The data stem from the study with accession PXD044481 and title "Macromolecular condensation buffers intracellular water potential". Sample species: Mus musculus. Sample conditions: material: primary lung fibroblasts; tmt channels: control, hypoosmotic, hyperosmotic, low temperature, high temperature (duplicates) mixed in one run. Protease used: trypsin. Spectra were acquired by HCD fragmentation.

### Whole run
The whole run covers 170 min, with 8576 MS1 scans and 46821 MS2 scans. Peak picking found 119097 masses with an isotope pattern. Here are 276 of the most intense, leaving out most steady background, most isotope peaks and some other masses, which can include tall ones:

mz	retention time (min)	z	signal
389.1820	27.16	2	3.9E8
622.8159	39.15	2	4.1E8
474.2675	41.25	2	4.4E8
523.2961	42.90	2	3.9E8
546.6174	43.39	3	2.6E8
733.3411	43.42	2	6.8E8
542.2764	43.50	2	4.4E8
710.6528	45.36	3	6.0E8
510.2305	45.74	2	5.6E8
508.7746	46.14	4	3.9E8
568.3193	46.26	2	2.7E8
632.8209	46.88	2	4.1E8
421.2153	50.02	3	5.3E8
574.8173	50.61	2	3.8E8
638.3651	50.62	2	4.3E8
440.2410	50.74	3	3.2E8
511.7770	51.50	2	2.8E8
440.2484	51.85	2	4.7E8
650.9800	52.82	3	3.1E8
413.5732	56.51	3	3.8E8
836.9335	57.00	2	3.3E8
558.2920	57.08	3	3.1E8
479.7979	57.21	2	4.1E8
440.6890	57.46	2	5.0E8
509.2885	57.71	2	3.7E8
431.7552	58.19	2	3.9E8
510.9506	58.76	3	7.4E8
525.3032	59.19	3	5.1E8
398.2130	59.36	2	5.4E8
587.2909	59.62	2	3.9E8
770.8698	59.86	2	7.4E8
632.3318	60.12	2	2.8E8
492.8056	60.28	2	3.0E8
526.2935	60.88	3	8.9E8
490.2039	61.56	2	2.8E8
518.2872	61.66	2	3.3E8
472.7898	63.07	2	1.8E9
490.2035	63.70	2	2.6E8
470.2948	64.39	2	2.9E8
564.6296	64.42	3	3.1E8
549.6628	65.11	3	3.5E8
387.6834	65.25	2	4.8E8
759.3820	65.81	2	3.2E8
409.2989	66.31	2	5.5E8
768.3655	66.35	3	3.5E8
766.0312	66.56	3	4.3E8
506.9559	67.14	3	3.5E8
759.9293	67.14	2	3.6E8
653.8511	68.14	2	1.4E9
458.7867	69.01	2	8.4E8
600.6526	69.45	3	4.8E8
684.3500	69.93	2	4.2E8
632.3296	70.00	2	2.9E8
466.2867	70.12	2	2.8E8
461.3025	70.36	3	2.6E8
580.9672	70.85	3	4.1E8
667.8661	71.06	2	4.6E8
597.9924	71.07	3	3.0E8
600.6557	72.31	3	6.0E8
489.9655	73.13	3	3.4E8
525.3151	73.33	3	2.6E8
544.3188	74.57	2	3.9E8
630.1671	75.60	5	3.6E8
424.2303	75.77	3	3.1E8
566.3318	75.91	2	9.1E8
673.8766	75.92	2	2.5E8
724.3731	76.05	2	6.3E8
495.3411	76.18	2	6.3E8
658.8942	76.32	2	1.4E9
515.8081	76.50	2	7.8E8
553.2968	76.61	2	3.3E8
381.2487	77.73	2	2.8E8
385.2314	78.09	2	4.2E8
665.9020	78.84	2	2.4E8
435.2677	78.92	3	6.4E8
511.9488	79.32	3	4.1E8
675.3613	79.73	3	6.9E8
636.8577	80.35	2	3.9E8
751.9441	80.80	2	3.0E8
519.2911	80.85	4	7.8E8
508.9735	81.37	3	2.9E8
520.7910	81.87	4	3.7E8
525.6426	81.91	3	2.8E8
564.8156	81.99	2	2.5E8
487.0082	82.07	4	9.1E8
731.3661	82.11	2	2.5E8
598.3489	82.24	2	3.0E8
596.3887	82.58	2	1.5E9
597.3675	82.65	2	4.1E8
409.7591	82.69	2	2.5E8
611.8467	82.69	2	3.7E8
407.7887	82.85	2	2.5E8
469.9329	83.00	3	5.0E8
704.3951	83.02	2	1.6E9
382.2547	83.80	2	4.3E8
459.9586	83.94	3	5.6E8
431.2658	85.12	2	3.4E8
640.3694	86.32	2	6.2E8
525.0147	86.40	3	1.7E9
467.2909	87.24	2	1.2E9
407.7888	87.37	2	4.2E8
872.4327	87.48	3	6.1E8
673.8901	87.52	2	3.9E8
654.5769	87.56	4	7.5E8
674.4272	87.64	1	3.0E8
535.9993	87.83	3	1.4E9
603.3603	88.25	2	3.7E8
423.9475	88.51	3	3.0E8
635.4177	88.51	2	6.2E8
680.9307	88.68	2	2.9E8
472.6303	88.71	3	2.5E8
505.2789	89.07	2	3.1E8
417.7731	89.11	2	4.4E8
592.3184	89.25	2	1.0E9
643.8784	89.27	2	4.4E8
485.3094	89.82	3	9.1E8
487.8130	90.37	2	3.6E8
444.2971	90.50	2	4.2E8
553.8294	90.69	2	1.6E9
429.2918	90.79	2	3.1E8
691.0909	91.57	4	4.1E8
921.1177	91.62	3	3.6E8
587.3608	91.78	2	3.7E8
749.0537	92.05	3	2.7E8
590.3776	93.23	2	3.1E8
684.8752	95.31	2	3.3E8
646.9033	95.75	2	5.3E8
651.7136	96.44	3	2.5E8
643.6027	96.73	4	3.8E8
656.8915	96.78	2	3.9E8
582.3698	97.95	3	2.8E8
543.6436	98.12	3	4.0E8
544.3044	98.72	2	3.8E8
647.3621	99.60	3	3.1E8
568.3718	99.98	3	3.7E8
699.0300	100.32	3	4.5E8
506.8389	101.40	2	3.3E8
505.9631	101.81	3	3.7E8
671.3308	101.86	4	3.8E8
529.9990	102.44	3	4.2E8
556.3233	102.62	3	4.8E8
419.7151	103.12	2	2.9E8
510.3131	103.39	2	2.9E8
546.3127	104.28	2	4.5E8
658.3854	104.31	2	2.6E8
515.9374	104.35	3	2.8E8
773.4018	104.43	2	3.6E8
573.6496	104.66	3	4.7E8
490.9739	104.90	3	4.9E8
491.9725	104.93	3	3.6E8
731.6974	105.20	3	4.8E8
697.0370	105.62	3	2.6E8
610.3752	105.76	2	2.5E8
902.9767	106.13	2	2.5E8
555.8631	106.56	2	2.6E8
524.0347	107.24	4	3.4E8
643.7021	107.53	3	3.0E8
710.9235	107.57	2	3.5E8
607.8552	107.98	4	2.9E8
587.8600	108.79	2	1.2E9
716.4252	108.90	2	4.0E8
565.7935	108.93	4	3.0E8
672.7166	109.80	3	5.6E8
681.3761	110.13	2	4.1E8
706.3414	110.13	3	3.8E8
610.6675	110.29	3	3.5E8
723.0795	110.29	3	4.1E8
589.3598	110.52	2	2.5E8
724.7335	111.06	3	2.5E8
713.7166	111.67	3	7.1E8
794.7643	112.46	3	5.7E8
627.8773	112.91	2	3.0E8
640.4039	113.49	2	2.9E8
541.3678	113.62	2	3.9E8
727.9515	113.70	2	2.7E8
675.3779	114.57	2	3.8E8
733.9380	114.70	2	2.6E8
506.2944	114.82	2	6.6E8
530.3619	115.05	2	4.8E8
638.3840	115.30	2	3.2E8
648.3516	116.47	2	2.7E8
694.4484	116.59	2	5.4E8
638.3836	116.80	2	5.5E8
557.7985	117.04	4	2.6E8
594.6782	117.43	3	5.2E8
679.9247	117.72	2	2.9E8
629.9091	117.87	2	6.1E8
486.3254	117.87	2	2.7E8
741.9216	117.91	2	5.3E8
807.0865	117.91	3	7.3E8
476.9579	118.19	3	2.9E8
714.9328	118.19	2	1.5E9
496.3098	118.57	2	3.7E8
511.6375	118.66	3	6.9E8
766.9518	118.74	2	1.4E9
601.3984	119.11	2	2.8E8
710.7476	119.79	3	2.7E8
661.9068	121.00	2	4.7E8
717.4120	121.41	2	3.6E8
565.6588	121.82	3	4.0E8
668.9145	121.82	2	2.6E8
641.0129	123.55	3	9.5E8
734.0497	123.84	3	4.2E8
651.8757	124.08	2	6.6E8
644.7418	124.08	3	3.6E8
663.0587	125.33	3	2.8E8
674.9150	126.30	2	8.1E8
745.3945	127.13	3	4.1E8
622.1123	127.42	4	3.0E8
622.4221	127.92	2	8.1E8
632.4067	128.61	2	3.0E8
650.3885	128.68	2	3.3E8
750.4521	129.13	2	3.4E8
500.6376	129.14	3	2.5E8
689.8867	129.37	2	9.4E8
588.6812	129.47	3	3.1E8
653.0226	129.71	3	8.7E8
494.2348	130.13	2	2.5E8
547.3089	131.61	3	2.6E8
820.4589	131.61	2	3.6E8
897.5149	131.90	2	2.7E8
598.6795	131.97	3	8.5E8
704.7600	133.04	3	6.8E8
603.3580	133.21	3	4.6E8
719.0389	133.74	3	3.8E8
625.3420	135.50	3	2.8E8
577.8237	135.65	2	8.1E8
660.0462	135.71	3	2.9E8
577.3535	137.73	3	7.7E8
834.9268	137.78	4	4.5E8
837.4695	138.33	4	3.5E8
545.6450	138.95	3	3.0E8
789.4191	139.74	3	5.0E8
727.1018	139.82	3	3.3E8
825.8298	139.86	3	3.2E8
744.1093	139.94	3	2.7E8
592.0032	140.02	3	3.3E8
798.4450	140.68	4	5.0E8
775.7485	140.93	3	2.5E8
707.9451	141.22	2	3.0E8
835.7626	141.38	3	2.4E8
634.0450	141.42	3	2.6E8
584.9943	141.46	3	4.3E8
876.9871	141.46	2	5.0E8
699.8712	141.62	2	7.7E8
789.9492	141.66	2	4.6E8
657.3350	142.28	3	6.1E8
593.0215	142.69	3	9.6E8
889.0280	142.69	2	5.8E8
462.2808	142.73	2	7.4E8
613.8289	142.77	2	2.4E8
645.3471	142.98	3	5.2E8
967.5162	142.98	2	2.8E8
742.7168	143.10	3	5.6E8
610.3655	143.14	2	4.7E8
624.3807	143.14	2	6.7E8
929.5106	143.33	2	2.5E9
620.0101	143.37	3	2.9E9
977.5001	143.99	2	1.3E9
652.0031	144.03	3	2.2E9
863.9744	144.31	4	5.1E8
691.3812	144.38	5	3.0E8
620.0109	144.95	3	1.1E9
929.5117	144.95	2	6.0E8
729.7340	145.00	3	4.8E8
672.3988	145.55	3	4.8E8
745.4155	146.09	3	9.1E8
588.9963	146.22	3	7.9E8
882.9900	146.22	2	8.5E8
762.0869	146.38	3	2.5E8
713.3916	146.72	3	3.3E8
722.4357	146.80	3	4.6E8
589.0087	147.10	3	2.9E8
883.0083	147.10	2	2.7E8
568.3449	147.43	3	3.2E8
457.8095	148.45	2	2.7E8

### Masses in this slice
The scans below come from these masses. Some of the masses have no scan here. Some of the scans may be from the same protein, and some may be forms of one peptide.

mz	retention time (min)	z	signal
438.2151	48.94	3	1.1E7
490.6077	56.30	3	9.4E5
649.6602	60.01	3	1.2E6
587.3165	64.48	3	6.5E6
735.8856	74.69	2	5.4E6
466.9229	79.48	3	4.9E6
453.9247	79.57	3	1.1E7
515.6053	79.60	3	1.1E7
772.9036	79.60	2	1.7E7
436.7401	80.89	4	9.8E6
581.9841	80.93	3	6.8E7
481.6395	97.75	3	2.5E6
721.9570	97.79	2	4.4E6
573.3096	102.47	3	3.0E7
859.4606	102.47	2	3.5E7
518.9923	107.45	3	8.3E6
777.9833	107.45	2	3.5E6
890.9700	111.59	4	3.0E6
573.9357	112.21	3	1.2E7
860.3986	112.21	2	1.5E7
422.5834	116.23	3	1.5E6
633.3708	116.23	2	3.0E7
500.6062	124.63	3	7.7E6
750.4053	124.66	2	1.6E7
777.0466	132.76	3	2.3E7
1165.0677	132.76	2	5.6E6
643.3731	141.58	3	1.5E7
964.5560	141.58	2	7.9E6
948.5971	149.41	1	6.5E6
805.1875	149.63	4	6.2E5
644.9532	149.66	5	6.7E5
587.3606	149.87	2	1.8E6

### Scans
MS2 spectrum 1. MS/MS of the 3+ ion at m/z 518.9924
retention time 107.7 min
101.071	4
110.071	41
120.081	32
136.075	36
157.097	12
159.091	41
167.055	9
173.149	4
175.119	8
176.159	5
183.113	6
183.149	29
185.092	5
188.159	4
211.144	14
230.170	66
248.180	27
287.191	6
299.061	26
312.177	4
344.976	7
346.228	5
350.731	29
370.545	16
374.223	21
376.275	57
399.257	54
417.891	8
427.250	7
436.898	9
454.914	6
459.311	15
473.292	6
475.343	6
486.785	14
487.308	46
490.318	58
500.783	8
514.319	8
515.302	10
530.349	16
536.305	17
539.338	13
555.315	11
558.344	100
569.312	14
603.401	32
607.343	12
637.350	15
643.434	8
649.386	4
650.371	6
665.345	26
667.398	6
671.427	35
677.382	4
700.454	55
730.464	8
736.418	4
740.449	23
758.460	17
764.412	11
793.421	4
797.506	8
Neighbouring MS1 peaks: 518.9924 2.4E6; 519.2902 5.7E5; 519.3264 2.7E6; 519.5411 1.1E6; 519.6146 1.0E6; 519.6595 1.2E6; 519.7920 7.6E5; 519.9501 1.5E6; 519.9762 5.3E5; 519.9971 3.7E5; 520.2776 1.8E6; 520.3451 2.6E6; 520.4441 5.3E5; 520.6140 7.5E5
Possible sequences:
  (tmt)-GSLALSPPLNK(tmt): very high, 99%
Ion assignments:
- y1, 376.275
- y2, 490.318
- y3, 603.401
- y4, 700.454
- y4 2+, 350.731
- y5, 797.506
- y5 2+, 399.257
- b1, 287.191
- b2, 374.223
- b3, 487.308
- b4, 558.344
- b5, 671.427
- b6, 758.460
- y2-NH3, 473.292
- b6-H2O, 740.449
- a2, 346.228
- a3, 459.311
- a4, 530.349
- a5, 643.434
- a6, 730.464
- SP-CO internal, 157.097
- PL-CO internal, 183.149
- SP internal, 185.092
- PL internal, 211.144
- cleaved tag, 230.170

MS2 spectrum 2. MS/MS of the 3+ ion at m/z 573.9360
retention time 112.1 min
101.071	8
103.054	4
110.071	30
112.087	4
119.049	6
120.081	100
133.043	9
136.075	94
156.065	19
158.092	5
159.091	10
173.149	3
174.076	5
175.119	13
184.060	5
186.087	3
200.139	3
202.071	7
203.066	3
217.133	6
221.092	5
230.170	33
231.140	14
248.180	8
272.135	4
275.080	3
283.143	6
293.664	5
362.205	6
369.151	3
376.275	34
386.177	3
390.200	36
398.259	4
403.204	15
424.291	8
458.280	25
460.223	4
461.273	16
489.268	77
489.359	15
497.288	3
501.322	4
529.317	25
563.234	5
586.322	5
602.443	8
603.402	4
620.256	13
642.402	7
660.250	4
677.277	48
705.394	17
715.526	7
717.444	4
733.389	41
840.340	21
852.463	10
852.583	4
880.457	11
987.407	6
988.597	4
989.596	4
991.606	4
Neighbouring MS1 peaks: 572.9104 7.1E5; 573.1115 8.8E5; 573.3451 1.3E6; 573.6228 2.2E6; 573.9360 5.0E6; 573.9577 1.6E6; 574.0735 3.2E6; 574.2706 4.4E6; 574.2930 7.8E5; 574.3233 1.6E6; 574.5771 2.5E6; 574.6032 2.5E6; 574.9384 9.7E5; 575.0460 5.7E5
Possible sequences:
  (tmt)-C(cam)VPFFYGGC(cam)GGNR: very high, 99%
Ion assignments:
- y1, 175.119
- y4, 403.204
- y5, 563.234
- y6, 620.256
- y7, 677.277
- y8, 840.340
- y9, 987.407
- b1, 390.200
- b2, 489.268
- b3, 586.322
- b4, 733.389
- b5, 880.457
- y1-NH3, 158.092
- y2-NH3, 272.135
- y4-NH3, 386.177
- y7-NH3, 660.250
- a1, 362.205
- a2, 461.273
- a4, 705.394
- a5, 852.463
- YG internal, 221.092
- GGC(cam) internal, 275.080
- imm. R-NH3, 112.087
- imm. F, 120.081
- imm. C(cam), 133.043
- imm. Y, 136.075
- cleaved tag, 230.170

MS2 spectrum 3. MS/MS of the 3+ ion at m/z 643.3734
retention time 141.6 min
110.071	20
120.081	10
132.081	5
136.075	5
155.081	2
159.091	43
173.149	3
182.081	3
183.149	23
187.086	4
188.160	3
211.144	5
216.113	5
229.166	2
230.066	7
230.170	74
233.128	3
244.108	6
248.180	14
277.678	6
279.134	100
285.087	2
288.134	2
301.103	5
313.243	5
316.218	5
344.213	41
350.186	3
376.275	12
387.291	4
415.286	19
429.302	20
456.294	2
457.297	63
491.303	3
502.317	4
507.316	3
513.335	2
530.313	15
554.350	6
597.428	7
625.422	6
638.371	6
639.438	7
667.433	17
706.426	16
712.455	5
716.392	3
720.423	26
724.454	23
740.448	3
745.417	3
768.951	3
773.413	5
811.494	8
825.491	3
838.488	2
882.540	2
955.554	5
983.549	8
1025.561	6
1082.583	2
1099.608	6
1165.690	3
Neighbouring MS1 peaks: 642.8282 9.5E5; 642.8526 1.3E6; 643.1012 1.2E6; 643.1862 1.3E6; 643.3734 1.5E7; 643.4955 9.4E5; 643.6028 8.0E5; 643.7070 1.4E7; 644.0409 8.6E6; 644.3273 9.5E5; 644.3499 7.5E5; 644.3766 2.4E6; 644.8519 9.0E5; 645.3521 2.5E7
Possible sequences:
  (tmt)-NLPLGWDGK(tmt)PIPY: very high, 99%
Ion assignments:
- y1, 182.081
- y2, 279.134
- b1, 344.213
- b2, 457.297
- b3, 554.350
- b4, 667.433
- b5, 724.454
- b7, 1025.561
- b8, 1082.583
- b9 2+, 720.423
- b10 2+, 768.951
- b11 2+, 825.491
- a1, 316.218
- a2, 429.302
- a4, 639.438
- LP-CO internal, 183.149
- LP internal, 211.144
- GW-CO internal, 216.113
- GW internal, 244.108
- GK(tmt)-CO internal, 387.291
- GK(tmt) internal, 415.286
- DGK(tmt) internal, 530.313
- GK(tmt)PI internal, 625.422
- WDGK(tmt) internal, 716.392
- imm. Y, 136.075
- imm. W, 159.091
- cleaved tag, 230.170

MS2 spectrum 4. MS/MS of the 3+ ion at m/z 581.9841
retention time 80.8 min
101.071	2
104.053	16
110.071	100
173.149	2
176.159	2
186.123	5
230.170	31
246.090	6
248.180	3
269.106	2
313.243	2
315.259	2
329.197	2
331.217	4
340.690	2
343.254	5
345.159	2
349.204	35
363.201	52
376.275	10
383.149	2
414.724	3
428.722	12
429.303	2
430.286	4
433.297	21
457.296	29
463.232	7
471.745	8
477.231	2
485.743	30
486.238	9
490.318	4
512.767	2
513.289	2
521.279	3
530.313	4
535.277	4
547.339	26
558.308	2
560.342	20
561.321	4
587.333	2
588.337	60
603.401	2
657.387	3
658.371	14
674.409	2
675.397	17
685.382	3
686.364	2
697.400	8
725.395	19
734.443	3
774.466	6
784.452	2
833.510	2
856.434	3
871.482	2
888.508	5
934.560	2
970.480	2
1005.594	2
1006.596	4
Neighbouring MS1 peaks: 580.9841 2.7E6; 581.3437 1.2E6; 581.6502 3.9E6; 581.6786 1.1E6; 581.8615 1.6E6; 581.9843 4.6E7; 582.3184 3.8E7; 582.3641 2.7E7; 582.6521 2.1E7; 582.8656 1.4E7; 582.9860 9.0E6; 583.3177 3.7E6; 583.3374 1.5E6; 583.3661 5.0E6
Possible sequences:
  (tmt)-LNMHMNVQNGK(tmt): very high, 99%
Ion assignments:
- y1, 376.275
- y2, 433.297
- y3, 547.339
- y4, 675.397
- y5, 774.466
- y6, 888.508
- b1, 343.254
- b2, 457.296
- b3, 588.337
- b4, 725.395
- b4 2+, 363.201
- b5, 856.434
- b5 2+, 428.722
- b6, 970.480
- b6 2+, 485.743
- b7 2+, 535.277
- y3-NH3, 530.313
- y4-H2O, 657.387
- y4-NH3, 658.371
- y6-NH3, 871.482
- b6-NH3 2+, 477.231
- a1, 315.259
- a2, 429.303
- a3, 560.342
- a4, 697.400
- NM internal, 246.090
- MH internal, 269.106
- MNV internal, 345.159
- NMH internal, 383.149
- imm. Q, 101.071
- imm. M, 104.053
- imm. H, 110.071
- cleaved tag, 230.170
Further peaks fit a co-eluting peptide: (tmt)-TVMIGGK(tmt) [z=2] - b2 430.286, y3 490.318, y4 603.401, b4 674.409, y5 734.443, y6 833.510

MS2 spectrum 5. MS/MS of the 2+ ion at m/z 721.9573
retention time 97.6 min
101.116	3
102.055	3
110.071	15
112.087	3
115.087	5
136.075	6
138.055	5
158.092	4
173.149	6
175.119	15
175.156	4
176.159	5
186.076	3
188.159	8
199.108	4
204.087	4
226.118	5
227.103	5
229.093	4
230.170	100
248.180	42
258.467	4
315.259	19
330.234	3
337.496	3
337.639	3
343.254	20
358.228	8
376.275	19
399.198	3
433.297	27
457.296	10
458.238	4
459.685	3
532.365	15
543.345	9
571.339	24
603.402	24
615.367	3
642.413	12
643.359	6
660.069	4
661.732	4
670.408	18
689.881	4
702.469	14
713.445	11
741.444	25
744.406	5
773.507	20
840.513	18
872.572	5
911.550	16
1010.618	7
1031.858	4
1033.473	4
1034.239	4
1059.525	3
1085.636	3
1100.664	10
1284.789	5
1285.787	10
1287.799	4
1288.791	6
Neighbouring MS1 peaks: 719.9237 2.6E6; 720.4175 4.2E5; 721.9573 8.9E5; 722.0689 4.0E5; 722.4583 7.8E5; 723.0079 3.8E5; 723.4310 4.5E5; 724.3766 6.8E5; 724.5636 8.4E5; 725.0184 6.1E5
Possible sequences:
  (tmt)-INNVAVAVGK(tmt): very high, 99%
Ion assignments:
- y1, 376.275
- y2, 433.297
- y3, 532.365
- y4, 603.402
- y5, 702.469
- y6, 773.507
- y7, 872.572
- y9, 1100.664
- b1, 343.254
- b2, 457.296
- b3, 571.339
- b4, 670.408
- b5, 741.444
- b6, 840.513
- b7, 911.550
- b8, 1010.618
- a1, 315.259
- a3, 543.345
- a4, 642.413
- prec-NH3 2+, 713.445
- NN internal, 229.093
- NNVA internal, 399.198
- cleaved tag, 230.170

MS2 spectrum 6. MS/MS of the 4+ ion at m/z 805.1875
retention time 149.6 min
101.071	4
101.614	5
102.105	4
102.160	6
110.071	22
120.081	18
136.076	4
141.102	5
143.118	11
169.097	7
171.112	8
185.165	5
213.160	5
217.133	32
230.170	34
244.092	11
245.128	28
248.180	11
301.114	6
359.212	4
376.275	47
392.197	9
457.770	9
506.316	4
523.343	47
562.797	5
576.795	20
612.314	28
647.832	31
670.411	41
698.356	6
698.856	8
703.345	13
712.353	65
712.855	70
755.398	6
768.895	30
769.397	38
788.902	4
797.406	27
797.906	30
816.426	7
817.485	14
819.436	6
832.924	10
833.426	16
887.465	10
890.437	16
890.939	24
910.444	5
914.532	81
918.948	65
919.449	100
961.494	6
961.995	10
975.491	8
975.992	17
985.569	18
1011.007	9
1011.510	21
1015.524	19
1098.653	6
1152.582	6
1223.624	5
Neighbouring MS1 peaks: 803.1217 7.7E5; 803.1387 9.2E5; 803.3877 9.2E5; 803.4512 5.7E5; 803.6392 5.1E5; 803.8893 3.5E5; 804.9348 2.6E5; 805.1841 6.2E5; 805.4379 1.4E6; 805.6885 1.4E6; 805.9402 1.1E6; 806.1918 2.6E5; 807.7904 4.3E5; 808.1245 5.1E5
Possible sequences:
  (tmt)-ESQELAQHAAEIGADGIAVIAPFFFK(tmt): very high, 99%
Ion assignments:
- y1, 376.275
- y2, 523.343
- y3, 670.411
- y4, 817.485
- y5, 914.532
- y5 2+, 457.770
- y6, 985.569
- y7, 1098.653
- b1, 359.212
- b4, 703.345
- b5, 816.426
- b6, 887.465
- b7, 1015.524
- b8, 1152.582
- b8 2+, 576.795
- b9, 1223.624
- b9 2+, 612.314
- b10 2+, 647.832
- b11 2+, 712.353
- b12 2+, 768.895
- b13 2+, 797.406
- b14 2+, 832.924
- b15 2+, 890.437
- b16 2+, 918.948
- b17 2+, 975.491
- b18 2+, 1011.007
- y2-NH3, 506.316
- AP-CO internal, 141.102
- IG-CO internal, 143.118
- AP internal, 169.097
- IG internal, 171.112
- VI-CO internal, 185.165
- VI internal, 213.160
- PF-CO internal, 217.133
- GAD internal, 244.092
- PF internal, 245.128
- GADG internal, 301.114
- PFF internal, 392.197
- imm. Q, 101.071
- imm. H, 110.071
- imm. F, 120.081
- cleaved tag, 230.170
- b11 2+ isotope, 712.855
- b12 2+ isotope, 769.397
- b13 2+ isotope, 797.906
- b14 2+ isotope, 833.426
- b15 2+ isotope, 890.939
- b16 2+ isotope, 919.449
- b17 2+ isotope, 975.992
- b18 2+ isotope, 1011.510

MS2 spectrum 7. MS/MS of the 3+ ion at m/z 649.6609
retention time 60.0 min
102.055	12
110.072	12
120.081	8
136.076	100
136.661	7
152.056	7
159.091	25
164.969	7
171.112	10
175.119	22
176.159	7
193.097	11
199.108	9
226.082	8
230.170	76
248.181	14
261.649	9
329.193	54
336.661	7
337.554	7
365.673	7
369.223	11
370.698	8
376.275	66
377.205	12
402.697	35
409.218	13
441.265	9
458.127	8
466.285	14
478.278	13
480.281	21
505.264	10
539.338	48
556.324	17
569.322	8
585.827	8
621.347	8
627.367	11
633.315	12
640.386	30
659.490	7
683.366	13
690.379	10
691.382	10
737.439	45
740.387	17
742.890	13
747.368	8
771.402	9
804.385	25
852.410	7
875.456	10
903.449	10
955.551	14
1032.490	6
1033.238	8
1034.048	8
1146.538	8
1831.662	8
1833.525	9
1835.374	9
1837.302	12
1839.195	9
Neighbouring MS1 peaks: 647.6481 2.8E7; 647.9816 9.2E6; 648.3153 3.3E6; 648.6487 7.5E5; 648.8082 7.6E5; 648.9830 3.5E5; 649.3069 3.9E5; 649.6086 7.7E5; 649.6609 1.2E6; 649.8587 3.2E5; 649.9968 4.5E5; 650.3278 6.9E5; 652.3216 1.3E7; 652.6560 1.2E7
Possible sequences:
  (tmt)-M(ox)QQNGYENPTYK(tmt): very high, 99%
Ion assignments:
- y1, 376.275
- y2, 539.338
- y3, 640.386
- y4, 737.439
- y4 2+, 369.223
- b1, 377.205
- b2, 505.264
- b4, 747.368
- b5, 804.385
- b2-CH4SO, 441.265
- b3-CH4SO, 569.322
- b4-CH4SO, 683.366
- b5-CH4SO, 740.387
- b6-CH4SO, 903.449
- b7-CH4SO, 1032.490
- b8-CH4SO, 1146.538
- imm. E, 102.055
- imm. Y, 136.076
- cleaved tag, 230.170

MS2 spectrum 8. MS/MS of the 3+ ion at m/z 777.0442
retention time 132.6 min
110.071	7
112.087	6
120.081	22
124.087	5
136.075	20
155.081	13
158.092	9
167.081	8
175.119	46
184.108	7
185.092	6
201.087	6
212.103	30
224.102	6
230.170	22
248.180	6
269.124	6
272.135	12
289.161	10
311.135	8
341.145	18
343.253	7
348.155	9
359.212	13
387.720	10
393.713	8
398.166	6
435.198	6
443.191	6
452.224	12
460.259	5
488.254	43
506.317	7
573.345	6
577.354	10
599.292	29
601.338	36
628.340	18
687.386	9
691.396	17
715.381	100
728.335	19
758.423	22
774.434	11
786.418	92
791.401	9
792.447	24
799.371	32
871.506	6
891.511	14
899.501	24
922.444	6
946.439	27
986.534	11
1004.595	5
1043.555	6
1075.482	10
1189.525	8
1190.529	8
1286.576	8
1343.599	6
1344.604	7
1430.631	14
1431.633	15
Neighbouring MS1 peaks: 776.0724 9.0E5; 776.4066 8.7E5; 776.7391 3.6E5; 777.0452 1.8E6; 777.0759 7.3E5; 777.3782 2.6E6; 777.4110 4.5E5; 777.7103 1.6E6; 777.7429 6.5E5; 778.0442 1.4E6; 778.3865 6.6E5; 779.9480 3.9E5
Possible sequences:
  (tmt)-EELNAISGPNEFAEFYNR: very high, 99%
Ion assignments:
- y1, 175.119
- y2, 289.161
- y3, 452.224
- y4, 599.292
- y5, 728.335
- y6, 799.371
- y7, 946.439
- y8, 1075.482
- y9, 1189.525
- y10, 1286.576
- y11, 1343.599
- y12, 1430.631
- b1, 359.212
- b2, 488.254
- b3, 601.338
- b4, 715.381
- b5, 786.418
- b6, 899.501
- b7, 986.534
- b8, 1043.555
- y1-NH3, 158.092
- y2-NH3, 272.135
- y3-NH3, 435.198
- a2, 460.259
- a3, 573.345
- a4, 687.386
- a5, 758.423
- a6, 871.506
- GP internal, 155.081
- PN-CO internal, 184.108
- AE internal, 201.087
- PN internal, 212.103
- GPN internal, 269.124
- PNE internal, 341.145
- EFA internal, 348.155
- GPNE internal, 398.166
- imm. R-NH3, 112.087
- imm. F, 120.081
- imm. Y, 136.075
- cleaved tag, 230.170
- y9 isotope, 1190.529
- y11 isotope, 1344.604
- y12 isotope, 1431.633

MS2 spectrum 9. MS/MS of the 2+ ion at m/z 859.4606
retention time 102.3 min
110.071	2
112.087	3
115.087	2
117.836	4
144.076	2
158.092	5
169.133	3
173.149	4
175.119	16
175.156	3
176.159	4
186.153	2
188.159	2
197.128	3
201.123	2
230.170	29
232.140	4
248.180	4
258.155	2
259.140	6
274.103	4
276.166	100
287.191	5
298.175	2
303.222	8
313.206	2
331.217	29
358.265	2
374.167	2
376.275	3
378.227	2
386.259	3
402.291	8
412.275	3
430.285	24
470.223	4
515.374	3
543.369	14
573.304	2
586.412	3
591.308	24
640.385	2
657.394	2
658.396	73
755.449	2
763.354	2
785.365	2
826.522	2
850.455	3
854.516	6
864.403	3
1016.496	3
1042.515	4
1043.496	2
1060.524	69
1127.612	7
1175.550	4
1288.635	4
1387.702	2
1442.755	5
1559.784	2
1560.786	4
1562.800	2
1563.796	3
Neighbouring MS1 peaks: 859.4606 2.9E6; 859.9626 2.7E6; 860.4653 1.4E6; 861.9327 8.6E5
Possible sequences:
  (tmt)-TVLDPVTGDLSDTR: very high, 99%
Ion assignments:
- y1, 175.119
- y2, 276.166
- y5, 591.308
- y7, 763.354
- y8, 864.403
- y10, 1060.524
- y11, 1175.550
- y12, 1288.635
- y13, 1387.702
- b1, 331.217
- b2, 430.285
- b3, 543.369
- b4, 658.396
- b5, 755.449
- b6, 854.516
- b9, 1127.612
- b12, 1442.755
- y1-NH3, 158.092
- y2-H2O, 258.155
- y2-NH3, 259.140
- y3-NH3, 374.167
- y10-H2O, 1042.515
- y10-NH3, 1043.496
- b2-H2O, 412.275
- b4-H2O, 640.385
- a1, 303.222
- a2, 402.291
- a3, 515.374
- a6, 826.522
- prec-H2O 2+, 850.455
- PV-CO internal, 169.133
- PV internal, 197.128
- VT internal, 201.123
- TGD internal, 274.103
- PVT internal, 298.175
- PVTGD internal, 470.223
- imm. R-NH3, 112.087
- cleaved tag, 230.170

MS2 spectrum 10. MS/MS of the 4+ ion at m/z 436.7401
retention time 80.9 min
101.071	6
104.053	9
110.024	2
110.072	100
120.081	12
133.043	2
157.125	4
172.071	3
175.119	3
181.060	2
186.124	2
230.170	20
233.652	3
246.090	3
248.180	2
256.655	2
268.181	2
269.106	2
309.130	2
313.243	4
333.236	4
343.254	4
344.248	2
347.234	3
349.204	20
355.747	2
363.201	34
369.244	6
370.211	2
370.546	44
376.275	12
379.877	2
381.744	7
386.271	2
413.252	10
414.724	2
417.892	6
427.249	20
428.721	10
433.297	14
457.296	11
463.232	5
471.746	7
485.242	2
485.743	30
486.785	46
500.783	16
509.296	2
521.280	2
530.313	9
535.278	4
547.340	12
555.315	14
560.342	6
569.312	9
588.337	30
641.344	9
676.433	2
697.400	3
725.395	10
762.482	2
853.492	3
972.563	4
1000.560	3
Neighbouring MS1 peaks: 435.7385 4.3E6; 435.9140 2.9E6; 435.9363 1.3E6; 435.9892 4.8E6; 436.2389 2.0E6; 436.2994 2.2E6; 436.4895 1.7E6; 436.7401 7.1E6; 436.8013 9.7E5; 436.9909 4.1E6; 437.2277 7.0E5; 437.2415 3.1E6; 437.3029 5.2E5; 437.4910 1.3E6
The same neutral mass as scan 4, at another charge and at about the same time. Shared peaks include that scan's b4, b4 2+, b5 2+, b6 2+, b7 2+, y1, y2 and y3.
Possible sequences:
  (tmt)-LNMHMNVQNGK(tmt): very high, 99%
Ion assignments:
- y1, 376.275
- y2, 433.297
- y3, 547.340
- b1, 343.254
- b2, 457.296
- b3, 588.337
- b4, 725.395
- b4 2+, 363.201
- b5 2+, 428.721
- b6 2+, 485.743
- b7 2+, 535.278
- y3-NH3, 530.313
- a3, 560.342
- a4, 697.400
- NG internal, 172.071
- NM internal, 246.090
- MH internal, 269.106
- imm. Q, 101.071
- imm. M, 104.053
- imm. H, 110.072
- cleaved tag, 230.170

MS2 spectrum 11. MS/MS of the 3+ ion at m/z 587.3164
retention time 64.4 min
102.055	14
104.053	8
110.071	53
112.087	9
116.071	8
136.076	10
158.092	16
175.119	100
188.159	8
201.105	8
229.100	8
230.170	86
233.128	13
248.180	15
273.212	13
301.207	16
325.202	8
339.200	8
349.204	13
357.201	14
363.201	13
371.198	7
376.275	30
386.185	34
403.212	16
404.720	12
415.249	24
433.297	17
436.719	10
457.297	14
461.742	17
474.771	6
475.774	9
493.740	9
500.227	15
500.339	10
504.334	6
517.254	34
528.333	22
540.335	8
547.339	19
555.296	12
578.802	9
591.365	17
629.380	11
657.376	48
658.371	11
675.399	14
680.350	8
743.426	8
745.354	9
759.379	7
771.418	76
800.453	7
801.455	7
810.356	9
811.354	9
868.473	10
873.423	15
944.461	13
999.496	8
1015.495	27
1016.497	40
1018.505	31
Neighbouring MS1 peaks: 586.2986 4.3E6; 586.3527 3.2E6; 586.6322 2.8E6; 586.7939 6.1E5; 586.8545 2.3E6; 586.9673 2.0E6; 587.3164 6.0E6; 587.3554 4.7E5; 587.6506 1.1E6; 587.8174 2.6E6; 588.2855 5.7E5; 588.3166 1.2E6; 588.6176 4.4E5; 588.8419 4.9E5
Against scan 10, the neutral mass is about 16.00 Da heavier. Shared peaks include scan 10's b2, y1, y2 and y3. Moved by the same mass, divided by the ion's charge: scan 10's b4 2+ to 371.198, b5 2+ to 436.719, b6 2+ to 493.740.
Possible sequences:
  (tmt)-LNM(ox)HMNVQNGK(tmt): moderate, 65%
  (tmt)-LNMHM(ox)NVQNGK(tmt): very low, 35%
The doubt is over which residue is modified.
Ion assignments for the leading candidate:
- y1, 376.275
- y2, 433.297
- y3, 547.339
- y4, 675.399
- y8 2+, 578.802
- b2, 457.297
- b4 2+, 371.198
- b5 2+, 436.719
- b6 2+, 493.740
- y4-NH3, 658.371
- b3-CH4SO, 540.335
- imm. M, 104.053
- imm. H, 110.071
- cleaved tag, 230.170

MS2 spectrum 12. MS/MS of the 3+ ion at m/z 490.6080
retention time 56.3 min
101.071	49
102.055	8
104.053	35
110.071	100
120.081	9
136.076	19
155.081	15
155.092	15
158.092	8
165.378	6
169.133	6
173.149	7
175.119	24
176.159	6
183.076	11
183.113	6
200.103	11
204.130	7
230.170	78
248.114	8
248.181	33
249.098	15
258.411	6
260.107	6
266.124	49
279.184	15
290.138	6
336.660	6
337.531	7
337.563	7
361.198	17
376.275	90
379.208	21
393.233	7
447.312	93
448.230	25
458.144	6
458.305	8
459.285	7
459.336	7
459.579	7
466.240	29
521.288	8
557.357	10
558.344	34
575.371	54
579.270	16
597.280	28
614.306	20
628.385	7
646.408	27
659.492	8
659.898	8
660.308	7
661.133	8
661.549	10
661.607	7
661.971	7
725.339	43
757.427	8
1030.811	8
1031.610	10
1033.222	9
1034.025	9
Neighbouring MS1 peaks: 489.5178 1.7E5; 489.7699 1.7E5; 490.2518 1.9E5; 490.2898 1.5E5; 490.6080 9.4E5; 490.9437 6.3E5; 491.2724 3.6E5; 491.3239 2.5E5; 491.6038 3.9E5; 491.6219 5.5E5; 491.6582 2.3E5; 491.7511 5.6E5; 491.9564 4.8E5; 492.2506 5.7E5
Possible sequences:
  HQISMQVAQAK(tmt): very high, 99%
Ion assignments:
- y1, 376.275
- y2, 447.312
- y3, 575.371
- y4, 646.408
- b2, 266.124
- b3, 379.208
- b4, 466.240
- b5, 597.280
- b6, 725.339
- b8 2+, 448.230
- y3-H2O, 557.357
- y3-NH3, 558.344
- b2-H2O, 248.114
- b2-NH3, 249.098
- b3-H2O, 361.198
- b5-H2O, 579.270
- b5-H2O 2+, 290.138
- AQ internal, 200.103
- MQ internal, 260.107
- imm. Q, 101.071
- imm. M, 104.053
- imm. H, 110.071
- cleaved tag, 230.170

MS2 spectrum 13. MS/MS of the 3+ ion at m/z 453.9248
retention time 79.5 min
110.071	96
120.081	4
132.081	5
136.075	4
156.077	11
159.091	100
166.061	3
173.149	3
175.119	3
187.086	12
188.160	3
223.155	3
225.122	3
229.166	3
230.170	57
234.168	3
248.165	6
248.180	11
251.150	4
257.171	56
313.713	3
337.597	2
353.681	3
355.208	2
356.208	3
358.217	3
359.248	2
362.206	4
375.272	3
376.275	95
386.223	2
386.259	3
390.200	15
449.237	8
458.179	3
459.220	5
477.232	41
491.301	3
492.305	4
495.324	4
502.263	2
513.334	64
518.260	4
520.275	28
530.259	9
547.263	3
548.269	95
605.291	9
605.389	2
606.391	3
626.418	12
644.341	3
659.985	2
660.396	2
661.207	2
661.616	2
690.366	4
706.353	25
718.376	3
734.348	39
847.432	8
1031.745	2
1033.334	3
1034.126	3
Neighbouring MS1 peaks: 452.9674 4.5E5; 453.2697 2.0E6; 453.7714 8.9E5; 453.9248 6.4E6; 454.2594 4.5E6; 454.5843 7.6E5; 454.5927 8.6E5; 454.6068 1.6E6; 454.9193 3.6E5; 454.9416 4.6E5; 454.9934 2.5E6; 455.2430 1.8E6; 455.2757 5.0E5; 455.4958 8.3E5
Possible sequences:
  (tmt)-C(cam)SAWLHK(tmt): very high, 99%
Ion assignments:
- y1, 376.275
- y2, 513.334
- y2 2+, 257.171
- y3, 626.418
- y3 2+, 313.713
- b1, 390.200
- b2, 477.232
- b3, 548.269
- b4, 734.348
- b5, 847.432
- y1-NH3, 359.248
- y2-H2O, 495.324
- b2-H2O, 459.220
- b3-H2O, 530.259
- a1, 362.206
- a2, 449.237
- a3, 520.275
- a4, 706.353
- LH-CO internal, 223.155
- LH internal, 251.150
- imm. H, 110.071
- imm. W, 159.091
- cleaved tag, 230.170

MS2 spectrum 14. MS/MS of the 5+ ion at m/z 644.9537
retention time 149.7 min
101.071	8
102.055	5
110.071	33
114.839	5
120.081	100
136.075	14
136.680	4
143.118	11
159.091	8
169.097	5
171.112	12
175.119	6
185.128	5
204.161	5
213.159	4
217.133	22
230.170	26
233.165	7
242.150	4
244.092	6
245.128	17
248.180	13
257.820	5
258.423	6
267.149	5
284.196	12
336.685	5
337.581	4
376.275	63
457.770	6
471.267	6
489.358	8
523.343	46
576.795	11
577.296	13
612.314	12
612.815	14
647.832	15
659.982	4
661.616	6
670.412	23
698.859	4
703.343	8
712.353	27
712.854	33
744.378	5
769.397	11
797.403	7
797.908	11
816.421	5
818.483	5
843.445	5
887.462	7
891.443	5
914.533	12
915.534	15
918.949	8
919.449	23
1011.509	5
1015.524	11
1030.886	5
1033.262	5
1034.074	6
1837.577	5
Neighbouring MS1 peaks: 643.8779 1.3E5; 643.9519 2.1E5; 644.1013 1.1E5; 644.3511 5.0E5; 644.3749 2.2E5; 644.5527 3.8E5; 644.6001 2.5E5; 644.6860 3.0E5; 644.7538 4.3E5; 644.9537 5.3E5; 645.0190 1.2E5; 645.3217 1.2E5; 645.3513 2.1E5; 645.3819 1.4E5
Possible sequences:
  (tmt)-ESQELAQHAAEIGADGIAVIAPFFFK(tmt) at M+3: very high, 99%
Ion assignments:
- y1, 376.275
- y2, 523.343
- y3, 670.412
- y5, 914.533
- y5 2+, 457.770
- b4, 703.343
- b5, 816.421
- b6, 887.462
- b7, 1015.524
- b8 2+, 576.795
- b9 2+, 612.314
- b10 2+, 647.832
- b11 2+, 712.353
- b13 2+, 797.403
- b16 2+, 918.949
- IG-CO internal, 143.118
- AP internal, 169.097
- IG internal, 171.112
- LA internal, 185.128
- VI internal, 213.159
- PF-CO internal, 217.133
- IGA internal, 242.150
- GAD internal, 244.092
- PF internal, 245.128
- IAV internal, 284.196
- imm. Q, 101.071
- imm. E, 102.055
- imm. H, 110.071
- imm. F, 120.081
- cleaved tag, 230.170
- b8 2+ isotope, 577.296
- b9 2+ isotope, 612.815
- b11 2+ isotope, 712.854
- b13 2+ isotope, 797.908
- y5 isotope, 915.534
- b16 2+ isotope, 919.449

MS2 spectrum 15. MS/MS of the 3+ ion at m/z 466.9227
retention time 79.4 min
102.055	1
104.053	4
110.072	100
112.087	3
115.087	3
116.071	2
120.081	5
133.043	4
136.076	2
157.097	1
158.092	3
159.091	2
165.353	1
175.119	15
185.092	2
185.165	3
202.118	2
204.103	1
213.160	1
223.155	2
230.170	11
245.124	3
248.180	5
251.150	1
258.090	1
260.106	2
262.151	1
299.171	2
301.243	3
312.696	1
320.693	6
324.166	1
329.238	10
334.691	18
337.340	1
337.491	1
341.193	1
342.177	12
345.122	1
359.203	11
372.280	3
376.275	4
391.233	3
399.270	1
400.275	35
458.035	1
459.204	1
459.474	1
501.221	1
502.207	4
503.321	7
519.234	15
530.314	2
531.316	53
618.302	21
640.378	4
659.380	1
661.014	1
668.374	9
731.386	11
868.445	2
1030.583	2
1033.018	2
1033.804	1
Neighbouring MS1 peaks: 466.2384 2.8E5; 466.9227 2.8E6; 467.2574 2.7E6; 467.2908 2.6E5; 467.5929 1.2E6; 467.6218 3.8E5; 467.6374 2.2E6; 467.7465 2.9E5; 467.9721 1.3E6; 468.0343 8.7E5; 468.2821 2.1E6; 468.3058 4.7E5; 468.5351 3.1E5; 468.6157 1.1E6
Possible sequences:
  (tmt)-VAMHLVC(cam)PSR: very high, 99%
Ion assignments:
- y1, 175.119
- y2, 262.151
- y3, 359.203
- y4, 519.234
- y5, 618.302
- y6, 731.386
- y7, 868.445
- b1, 329.238
- b2, 400.275
- b3, 531.316
- b4, 668.374
- b4 2+, 334.691
- b5 2+, 391.233
- y1-NH3, 158.092
- y2-NH3, 245.124
- y3-H2O, 341.193
- y3-NH3, 342.177
- y4-H2O, 501.221
- y4-NH3, 502.207
- a1, 301.243
- a2, 372.280
- a3, 503.321
- a4, 640.378
- PS-CO internal, 157.097
- PS internal, 185.092
- LV-CO internal, 185.165
- LV internal, 213.160
- HL-CO internal, 223.155
- HL internal, 251.150
- C(cam)P internal, 258.090
- VC(cam) internal, 260.106
- C(cam)PS internal, 345.122
- imm. M, 104.053
- imm. H, 110.072
- imm. R-NH3, 112.087
- imm. C(cam), 133.043
- cleaved tag, 230.170

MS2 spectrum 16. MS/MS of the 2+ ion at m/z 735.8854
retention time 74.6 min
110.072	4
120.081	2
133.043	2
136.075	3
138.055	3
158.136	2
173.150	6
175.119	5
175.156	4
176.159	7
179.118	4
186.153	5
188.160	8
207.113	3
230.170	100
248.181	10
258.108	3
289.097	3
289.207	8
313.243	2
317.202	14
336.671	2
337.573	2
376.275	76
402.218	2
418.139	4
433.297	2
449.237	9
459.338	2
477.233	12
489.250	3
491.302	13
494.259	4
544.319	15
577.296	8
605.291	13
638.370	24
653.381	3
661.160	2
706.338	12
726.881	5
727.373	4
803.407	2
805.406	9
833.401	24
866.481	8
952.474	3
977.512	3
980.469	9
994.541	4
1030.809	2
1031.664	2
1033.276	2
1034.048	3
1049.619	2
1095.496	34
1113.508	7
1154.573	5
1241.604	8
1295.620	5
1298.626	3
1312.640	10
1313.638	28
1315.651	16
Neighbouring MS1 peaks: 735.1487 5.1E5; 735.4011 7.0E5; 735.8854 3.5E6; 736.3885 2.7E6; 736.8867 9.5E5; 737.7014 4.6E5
Possible sequences:
  (tmt)-SC(cam)QEVFDK(tmt): very high, 99%
Ion assignments:
- y1, 376.275
- y2, 491.302
- y3, 638.370
- y5, 866.481
- y6, 994.541
- y7, 1154.573
- b1, 317.202
- b2, 477.233
- b3, 605.291
- b5, 833.401
- b6, 980.469
- b7, 1095.496
- y6-NH3, 977.512
- a1, 289.207
- a2, 449.237
- a3, 577.296
- a5, 805.406
- a6, 952.474
- prec-H2O 2+, 726.881
- prec-NH3 2+, 727.373
- QE internal, 258.108
- C(cam)Q internal, 289.097
- C(cam)QE internal, 418.139
- imm. F, 120.081
- imm. C(cam), 133.043
- cleaved tag, 230.170

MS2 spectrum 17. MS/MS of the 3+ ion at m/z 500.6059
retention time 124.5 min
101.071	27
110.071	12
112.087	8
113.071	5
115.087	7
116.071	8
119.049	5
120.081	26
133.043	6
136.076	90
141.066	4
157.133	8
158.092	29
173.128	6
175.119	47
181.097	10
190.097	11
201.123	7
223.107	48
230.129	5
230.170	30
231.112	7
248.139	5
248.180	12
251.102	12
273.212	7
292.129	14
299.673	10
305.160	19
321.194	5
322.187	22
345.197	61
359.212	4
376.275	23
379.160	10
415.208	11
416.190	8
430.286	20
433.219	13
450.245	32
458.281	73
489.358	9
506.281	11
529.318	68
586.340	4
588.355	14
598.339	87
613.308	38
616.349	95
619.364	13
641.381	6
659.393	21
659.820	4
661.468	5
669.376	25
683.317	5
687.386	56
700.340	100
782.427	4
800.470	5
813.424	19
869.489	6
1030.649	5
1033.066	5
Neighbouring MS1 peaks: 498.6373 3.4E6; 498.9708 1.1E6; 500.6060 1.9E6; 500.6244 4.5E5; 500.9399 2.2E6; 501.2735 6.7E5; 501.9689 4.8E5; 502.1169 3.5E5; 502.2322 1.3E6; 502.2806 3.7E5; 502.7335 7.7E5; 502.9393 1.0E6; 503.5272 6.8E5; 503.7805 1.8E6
Possible sequences:
  (tmt)-DLASALSYQFR: very high, 99%
Ion assignments:
- y1, 175.119
- y2, 322.187
- y3, 450.245
- y4, 613.308
- y5, 700.340
- y6, 813.424
- b1, 345.197
- b2, 458.281
- b3, 529.318
- b4, 616.349
- b5, 687.386
- b6, 800.470
- y1-NH3, 158.092
- y2-NH3, 305.160
- y3-NH3, 433.219
- y5-NH3, 683.317
- b4-H2O, 598.339
- b5-H2O, 669.376
- b7-H2O, 869.489
- a2, 430.286
- a4, 588.355
- a5, 659.393
- LS-CO internal, 173.128
- LS internal, 201.123
- SY-CO internal, 223.107
- SY internal, 251.102
- YQ internal, 292.129
- SYQ internal, 379.160
- imm. Q, 101.071
- imm. R-NH3, 112.087
- imm. F, 120.081
- imm. Y, 136.076
- cleaved tag, 230.170

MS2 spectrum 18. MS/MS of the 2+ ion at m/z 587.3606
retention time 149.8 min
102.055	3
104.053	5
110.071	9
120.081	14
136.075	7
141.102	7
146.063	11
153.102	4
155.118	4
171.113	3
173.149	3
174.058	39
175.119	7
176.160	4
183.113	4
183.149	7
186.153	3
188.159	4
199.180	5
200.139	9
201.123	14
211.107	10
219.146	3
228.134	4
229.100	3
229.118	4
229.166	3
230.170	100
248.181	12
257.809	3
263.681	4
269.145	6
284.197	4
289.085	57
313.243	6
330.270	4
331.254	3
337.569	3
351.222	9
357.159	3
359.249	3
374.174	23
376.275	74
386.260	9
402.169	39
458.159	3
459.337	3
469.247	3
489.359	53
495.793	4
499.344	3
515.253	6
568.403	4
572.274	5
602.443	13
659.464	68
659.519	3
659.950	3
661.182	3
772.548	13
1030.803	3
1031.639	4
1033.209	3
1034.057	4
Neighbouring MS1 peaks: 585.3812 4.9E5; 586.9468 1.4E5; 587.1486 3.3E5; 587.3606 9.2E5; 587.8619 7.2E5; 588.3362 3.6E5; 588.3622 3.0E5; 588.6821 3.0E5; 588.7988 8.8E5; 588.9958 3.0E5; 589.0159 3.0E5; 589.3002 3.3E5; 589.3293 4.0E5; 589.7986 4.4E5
Possible sequences:
  (ac)-MDLIGLLK(tmt): very high, 99%
Ion assignments:
- y1, 376.275
- y2, 489.359
- y3, 602.443
- y4, 659.464
- y5, 772.548
- b1, 174.058
- b2, 289.085
- b3, 402.169
- b4, 515.253
- b5, 572.274
- y1-NH3, 359.249
- a1, 146.063
- a3, 374.174
- IG internal, 171.113
- DL-CO internal, 201.123
- DL internal, 229.118
- LIG internal, 284.197
- imm. M, 104.053
- cleaved tag, 230.170

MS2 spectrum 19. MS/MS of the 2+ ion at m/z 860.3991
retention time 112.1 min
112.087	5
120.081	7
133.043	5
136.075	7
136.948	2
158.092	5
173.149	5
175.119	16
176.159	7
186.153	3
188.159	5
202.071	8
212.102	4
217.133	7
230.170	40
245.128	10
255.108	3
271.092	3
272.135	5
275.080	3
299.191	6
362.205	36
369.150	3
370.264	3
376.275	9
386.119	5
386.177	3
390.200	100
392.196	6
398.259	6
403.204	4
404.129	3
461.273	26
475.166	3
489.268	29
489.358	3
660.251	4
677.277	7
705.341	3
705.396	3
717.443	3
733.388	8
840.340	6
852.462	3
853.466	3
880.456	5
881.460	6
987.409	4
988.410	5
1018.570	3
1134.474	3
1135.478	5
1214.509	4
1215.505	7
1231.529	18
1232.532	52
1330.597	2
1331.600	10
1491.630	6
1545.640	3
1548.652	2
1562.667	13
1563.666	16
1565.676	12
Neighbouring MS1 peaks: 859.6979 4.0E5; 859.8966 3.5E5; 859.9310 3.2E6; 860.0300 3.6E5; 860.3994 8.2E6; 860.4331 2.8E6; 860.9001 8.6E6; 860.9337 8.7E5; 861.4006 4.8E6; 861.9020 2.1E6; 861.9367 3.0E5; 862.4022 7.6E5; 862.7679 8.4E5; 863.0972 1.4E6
Same neutral mass as scan 2, in a different charge state and at about the same time. Shared peaks include that scan's b2, b4, b5, y1, y4, y7, y8 and y9.
Possible sequences:
  (tmt)-C(cam)VPFFYGGC(cam)GGNR: very high, 99%
Ion assignments:
- y1, 175.119
- y4, 403.204
- y7, 677.277
- y8, 840.340
- y9, 987.409
- y10, 1134.474
- y11, 1231.529
- y12, 1330.597
- b1, 390.200
- b2, 489.268
- b4, 733.388
- b5, 880.456
- y1-NH3, 158.092
- y2-NH3, 272.135
- y4-NH3, 386.177
- y7-NH3, 660.251
- y11-NH3, 1214.509
- a1, 362.205
- a2, 461.273
- a4, 705.396
- a5, 852.462
- PF-CO internal, 217.133
- PF internal, 245.128
- GGC(cam) internal, 275.080
- PFF internal, 392.196
- imm. R-NH3, 112.087
- imm. F, 120.081
- imm. C(cam), 133.043
- imm. Y, 136.075
- cleaved tag, 230.170

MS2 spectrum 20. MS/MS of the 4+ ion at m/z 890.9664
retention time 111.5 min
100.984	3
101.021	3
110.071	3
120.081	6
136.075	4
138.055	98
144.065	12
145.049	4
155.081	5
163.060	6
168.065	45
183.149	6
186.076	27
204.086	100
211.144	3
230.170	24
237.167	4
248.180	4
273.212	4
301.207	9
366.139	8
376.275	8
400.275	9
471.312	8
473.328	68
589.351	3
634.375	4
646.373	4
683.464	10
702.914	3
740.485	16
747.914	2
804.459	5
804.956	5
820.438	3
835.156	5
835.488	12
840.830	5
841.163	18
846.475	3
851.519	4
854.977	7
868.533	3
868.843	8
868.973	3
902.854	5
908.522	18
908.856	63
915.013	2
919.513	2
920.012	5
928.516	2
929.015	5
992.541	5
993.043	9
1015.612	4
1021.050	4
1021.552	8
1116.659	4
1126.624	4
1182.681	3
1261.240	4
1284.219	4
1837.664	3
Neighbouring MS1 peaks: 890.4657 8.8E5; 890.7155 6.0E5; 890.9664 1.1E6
Possible sequences:
  (tmt)-AVAYGEK(tmt)NLTFQGPLPK(tmt) plus an N-glycan near 1038 Da; its composition is open, taking the precursor as the M+2 isotope peak: high, 90%
Ion assignments:
- y1, 376.275
- y2, 473.328
- y2 2+, 237.167
- y4, 683.464
- y5, 740.485
- y7, 1015.612
- y8, 1116.659
- b1, 301.207
- b2, 400.275
- b3, 471.312
- b4, 634.375
- b6, 820.438
- b7 2+, 589.351
- b8 2+, 646.373
- b9 2+, 702.914
- b13 2+, 919.513
- y6-NH3, 851.519
- a1, 273.212
- oxonium HexNAc fragment, 138.055
- oxonium HexNAc fragment, 144.065
- oxonium HexNAc-2H2O, 168.065
- oxonium HexNAc-H2O, 186.076
- oxonium HexNAc, 204.086
- oxonium HexHexNAc, 366.139
- Y0 3+, 840.830
- Y1 3+, 908.522
- GP internal, 155.081
- PL-CO internal, 183.149
- PL internal, 211.144
- imm. F, 120.081
- imm. Y, 136.075
- cleaved tag, 230.170
- b13 2+ isotope, 920.012

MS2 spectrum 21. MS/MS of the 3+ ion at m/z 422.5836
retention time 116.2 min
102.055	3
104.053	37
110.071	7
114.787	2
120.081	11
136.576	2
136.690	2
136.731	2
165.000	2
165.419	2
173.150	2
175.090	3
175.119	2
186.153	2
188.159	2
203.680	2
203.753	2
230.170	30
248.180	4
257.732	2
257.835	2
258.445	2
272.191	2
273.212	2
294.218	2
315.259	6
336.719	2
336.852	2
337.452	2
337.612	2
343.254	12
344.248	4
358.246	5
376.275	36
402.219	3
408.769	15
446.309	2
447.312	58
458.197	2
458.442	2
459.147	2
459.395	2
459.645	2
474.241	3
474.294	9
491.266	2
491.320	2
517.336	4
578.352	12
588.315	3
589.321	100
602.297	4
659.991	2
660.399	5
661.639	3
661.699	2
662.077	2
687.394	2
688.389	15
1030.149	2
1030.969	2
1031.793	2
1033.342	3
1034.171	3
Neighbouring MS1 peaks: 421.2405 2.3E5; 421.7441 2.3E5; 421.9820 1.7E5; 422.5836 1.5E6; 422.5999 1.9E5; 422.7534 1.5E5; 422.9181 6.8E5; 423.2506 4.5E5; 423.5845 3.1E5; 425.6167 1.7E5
Possible sequences:
  (tmt)-LMDVMAK(tmt): very high, 99%
Ion assignments:
- y1, 376.275
- y2, 447.312
- y3, 578.352
- b1, 343.254
- b2, 474.294
- b3, 589.321
- b4, 688.389
- y4-NH3, 660.399
- a1, 315.259
- imm. M, 104.053
- cleaved tag, 230.170

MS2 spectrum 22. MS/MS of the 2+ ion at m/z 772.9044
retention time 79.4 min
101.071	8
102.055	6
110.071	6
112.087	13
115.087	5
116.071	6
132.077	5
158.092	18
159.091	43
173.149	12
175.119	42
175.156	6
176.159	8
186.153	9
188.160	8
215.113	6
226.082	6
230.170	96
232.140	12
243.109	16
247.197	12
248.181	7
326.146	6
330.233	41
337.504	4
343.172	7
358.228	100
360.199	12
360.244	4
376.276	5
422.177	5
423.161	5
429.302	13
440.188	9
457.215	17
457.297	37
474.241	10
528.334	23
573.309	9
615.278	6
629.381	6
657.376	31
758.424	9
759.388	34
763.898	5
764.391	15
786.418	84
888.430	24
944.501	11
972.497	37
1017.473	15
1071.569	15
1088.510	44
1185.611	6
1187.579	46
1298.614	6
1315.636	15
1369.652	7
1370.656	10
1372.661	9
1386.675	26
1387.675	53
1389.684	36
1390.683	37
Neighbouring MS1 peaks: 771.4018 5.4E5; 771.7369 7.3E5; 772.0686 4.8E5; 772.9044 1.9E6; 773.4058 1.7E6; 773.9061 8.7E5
Possible sequences:
  (tmt)-QVAEEWVNQGR: very high, 99%
Ion assignments:
- y1, 175.119
- y2, 232.140
- y3, 360.199
- y4, 474.241
- y5, 573.309
- y6, 759.388
- y7, 888.430
- y8, 1017.473
- y9, 1088.510
- y10, 1187.579
- b1, 358.228
- b2, 457.297
- b3, 528.334
- b4, 657.376
- b5, 786.418
- b6, 972.497
- b7, 1071.569
- b8, 1185.611
- y1-NH3, 158.092
- y2-NH3, 215.113
- y3-NH3, 343.172
- y4-NH3, 457.215
- a1, 330.233
- a2, 429.302
- a4, 629.381
- a5, 758.424
- a6, 944.501
- prec-H2O 2+, 763.898
- prec-NH3 2+, 764.391
- NQ internal, 243.109
- imm. Q, 101.071
- imm. E, 102.055
- imm. R-NH3, 112.087
- imm. W, 159.091
- cleaved tag, 230.170

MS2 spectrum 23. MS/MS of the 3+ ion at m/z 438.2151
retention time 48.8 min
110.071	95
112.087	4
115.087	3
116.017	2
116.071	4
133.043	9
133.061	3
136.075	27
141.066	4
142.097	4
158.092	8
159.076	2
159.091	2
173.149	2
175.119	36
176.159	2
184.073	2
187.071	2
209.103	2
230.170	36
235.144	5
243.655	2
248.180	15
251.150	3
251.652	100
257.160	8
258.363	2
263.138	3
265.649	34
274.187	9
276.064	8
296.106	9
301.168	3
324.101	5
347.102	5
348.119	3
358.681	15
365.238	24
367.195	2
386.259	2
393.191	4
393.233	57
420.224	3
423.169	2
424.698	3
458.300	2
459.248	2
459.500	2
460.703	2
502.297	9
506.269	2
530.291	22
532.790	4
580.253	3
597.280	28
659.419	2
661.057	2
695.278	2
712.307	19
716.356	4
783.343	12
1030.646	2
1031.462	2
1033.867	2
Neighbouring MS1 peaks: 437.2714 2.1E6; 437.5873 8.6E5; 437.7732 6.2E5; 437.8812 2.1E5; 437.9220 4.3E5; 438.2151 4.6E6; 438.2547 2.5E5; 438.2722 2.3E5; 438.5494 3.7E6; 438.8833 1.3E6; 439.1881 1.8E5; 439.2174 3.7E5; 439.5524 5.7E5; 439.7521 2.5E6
Possible sequences:
  (tmt)-YHADC(cam)YVR: very high, 99%
Ion assignments:
- y1, 175.119
- y2, 274.187
- y4, 597.280
- y5, 712.307
- y6, 783.343
- y7 2+, 460.703
- b1, 393.233
- b2, 530.291
- b2 2+, 265.649
- b3 2+, 301.168
- b4, 716.356
- b4 2+, 358.681
- y1-NH3, 158.092
- y2-NH3, 257.160
- y3-NH3, 420.224
- y4-NH3, 580.253
- y5-NH3, 695.278
- a1, 365.238
- a2, 502.297
- AD-CO internal, 159.076
- AD internal, 187.071
- HA internal, 209.103
- YV-CO internal, 235.144
- YV internal, 263.138
- DC(cam) internal, 276.064
- C(cam)Y-CO internal, 296.106
- C(cam)Y internal, 324.101
- ADC(cam) internal, 347.102
- C(cam)YV internal, 423.169
- imm. H, 110.071
- imm. R-NH3, 112.087
- imm. C(cam), 133.043
- imm. Y, 136.075
- cleaved tag, 230.170

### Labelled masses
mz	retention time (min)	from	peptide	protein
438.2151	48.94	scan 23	(tmt)-YHADC(cam)YVR	Agpat4
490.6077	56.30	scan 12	HQISMQVAQAK(tmt)	Agpat4
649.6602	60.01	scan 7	(tmt)-M(ox)QQNGYENPTYK(tmt)	App
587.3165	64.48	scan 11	(tmt)-LNM(ox)HMNVQNGK(tmt) (site uncertain)	App
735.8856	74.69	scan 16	(tmt)-SC(cam)QEVFDK(tmt)	B4gat1
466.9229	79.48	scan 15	(tmt)-VAMHLVC(cam)PSR	B4gat1
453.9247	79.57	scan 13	(tmt)-C(cam)SAWLHK(tmt)	Agpat4
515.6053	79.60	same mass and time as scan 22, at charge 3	(tmt)-QVAEEWVNQGR	Npl
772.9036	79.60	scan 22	(tmt)-QVAEEWVNQGR	Npl
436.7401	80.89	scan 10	(tmt)-LNMHMNVQNGK(tmt)	App
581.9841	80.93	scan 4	(tmt)-LNMHMNVQNGK(tmt)	App
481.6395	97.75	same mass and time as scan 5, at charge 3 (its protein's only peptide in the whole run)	(tmt)-INNVAVAVGK(tmt)	Gpr180 (rests on one peptide)
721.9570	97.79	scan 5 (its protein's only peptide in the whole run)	(tmt)-INNVAVAVGK(tmt)	Gpr180 (rests on one peptide)
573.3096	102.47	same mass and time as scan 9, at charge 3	(tmt)-TVLDPVTGDLSDTR	Sf3b3
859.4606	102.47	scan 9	(tmt)-TVLDPVTGDLSDTR	Sf3b3
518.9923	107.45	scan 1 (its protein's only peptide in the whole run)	(tmt)-GSLALSPPLNK(tmt)	Ift22 (rests on one peptide)
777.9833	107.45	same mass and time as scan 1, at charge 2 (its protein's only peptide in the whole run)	(tmt)-GSLALSPPLNK(tmt)	Ift22 (rests on one peptide)
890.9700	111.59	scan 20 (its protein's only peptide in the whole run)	(tmt)-AVAYGEK(tmt)NLTFQGPLPK(tmt), glycosylated (about 1038 Da of glycan, composition uncertain), taking the precursor as the M+2 isotope peak	Siae (rests on one peptide)
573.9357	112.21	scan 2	(tmt)-C(cam)VPFFYGGC(cam)GGNR	App
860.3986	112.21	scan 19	(tmt)-C(cam)VPFFYGGC(cam)GGNR	App
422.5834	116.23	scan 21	(tmt)-LMDVMAK(tmt)	Sf3a3
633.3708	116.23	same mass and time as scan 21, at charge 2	(tmt)-LMDVMAK(tmt)	Sf3a3
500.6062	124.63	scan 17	(tmt)-DLASALSYQFR	Npl
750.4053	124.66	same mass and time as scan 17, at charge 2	(tmt)-DLASALSYQFR	Npl
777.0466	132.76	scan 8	(tmt)-EELNAISGPNEFAEFYNR	Sf3a3
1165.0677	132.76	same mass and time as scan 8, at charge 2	(tmt)-EELNAISGPNEFAEFYNR	Sf3a3
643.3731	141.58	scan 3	(tmt)-NLPLGWDGK(tmt)PIPY	Sf3a3
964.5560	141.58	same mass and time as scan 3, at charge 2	(tmt)-NLPLGWDGK(tmt)PIPY	Sf3a3
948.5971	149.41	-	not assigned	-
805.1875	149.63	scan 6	(tmt)-ESQELAQHAAEIGADGIAVIAPFFFK(tmt)	Npl
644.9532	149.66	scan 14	(tmt)-ESQELAQHAAEIGADGIAVIAPFFFK(tmt) at M+3	Npl
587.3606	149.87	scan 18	(ac)-MDLIGLLK(tmt)	Agpat4

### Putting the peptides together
- Scans 2, 4, 7, 10, 11 and 19: 3 peptides of Amyloid-beta precursor protein (App, P12023). These scans cover residues 41-51, 316-328 and 752-763 of its 770 residues.
- Scans 3, 8 and 21: 3 peptides of Splicing factor 3A subunit 3 (Sf3a3, Q9D554). These scans cover residues 18-24, 70-87 and 382-394 of its 501 residues.
- Scans 6, 14, 17 and 22: 3 peptides of N-acetylneuraminate lyase (Npl, Q9DCJ9). These scans cover residues 65-75, 92-117 and 238-248 of its 320 residues.
- Scans 12, 13, 18 and 23: 4 peptides of 1-acyl-sn-glycerol-3-phosphate acyltransferase delta (Agpat4, Q8K4X7). These scans cover residues 1-8, 185-195, 249-256 and 270-276 of its 378 residues.
- Scans 15 and 16: 2 peptides of Beta-1,4-glucuronyltransferase 1 (B4gat1, Q8BWP8). These scans cover residues 153-162 and 181-188 of its 415 residues.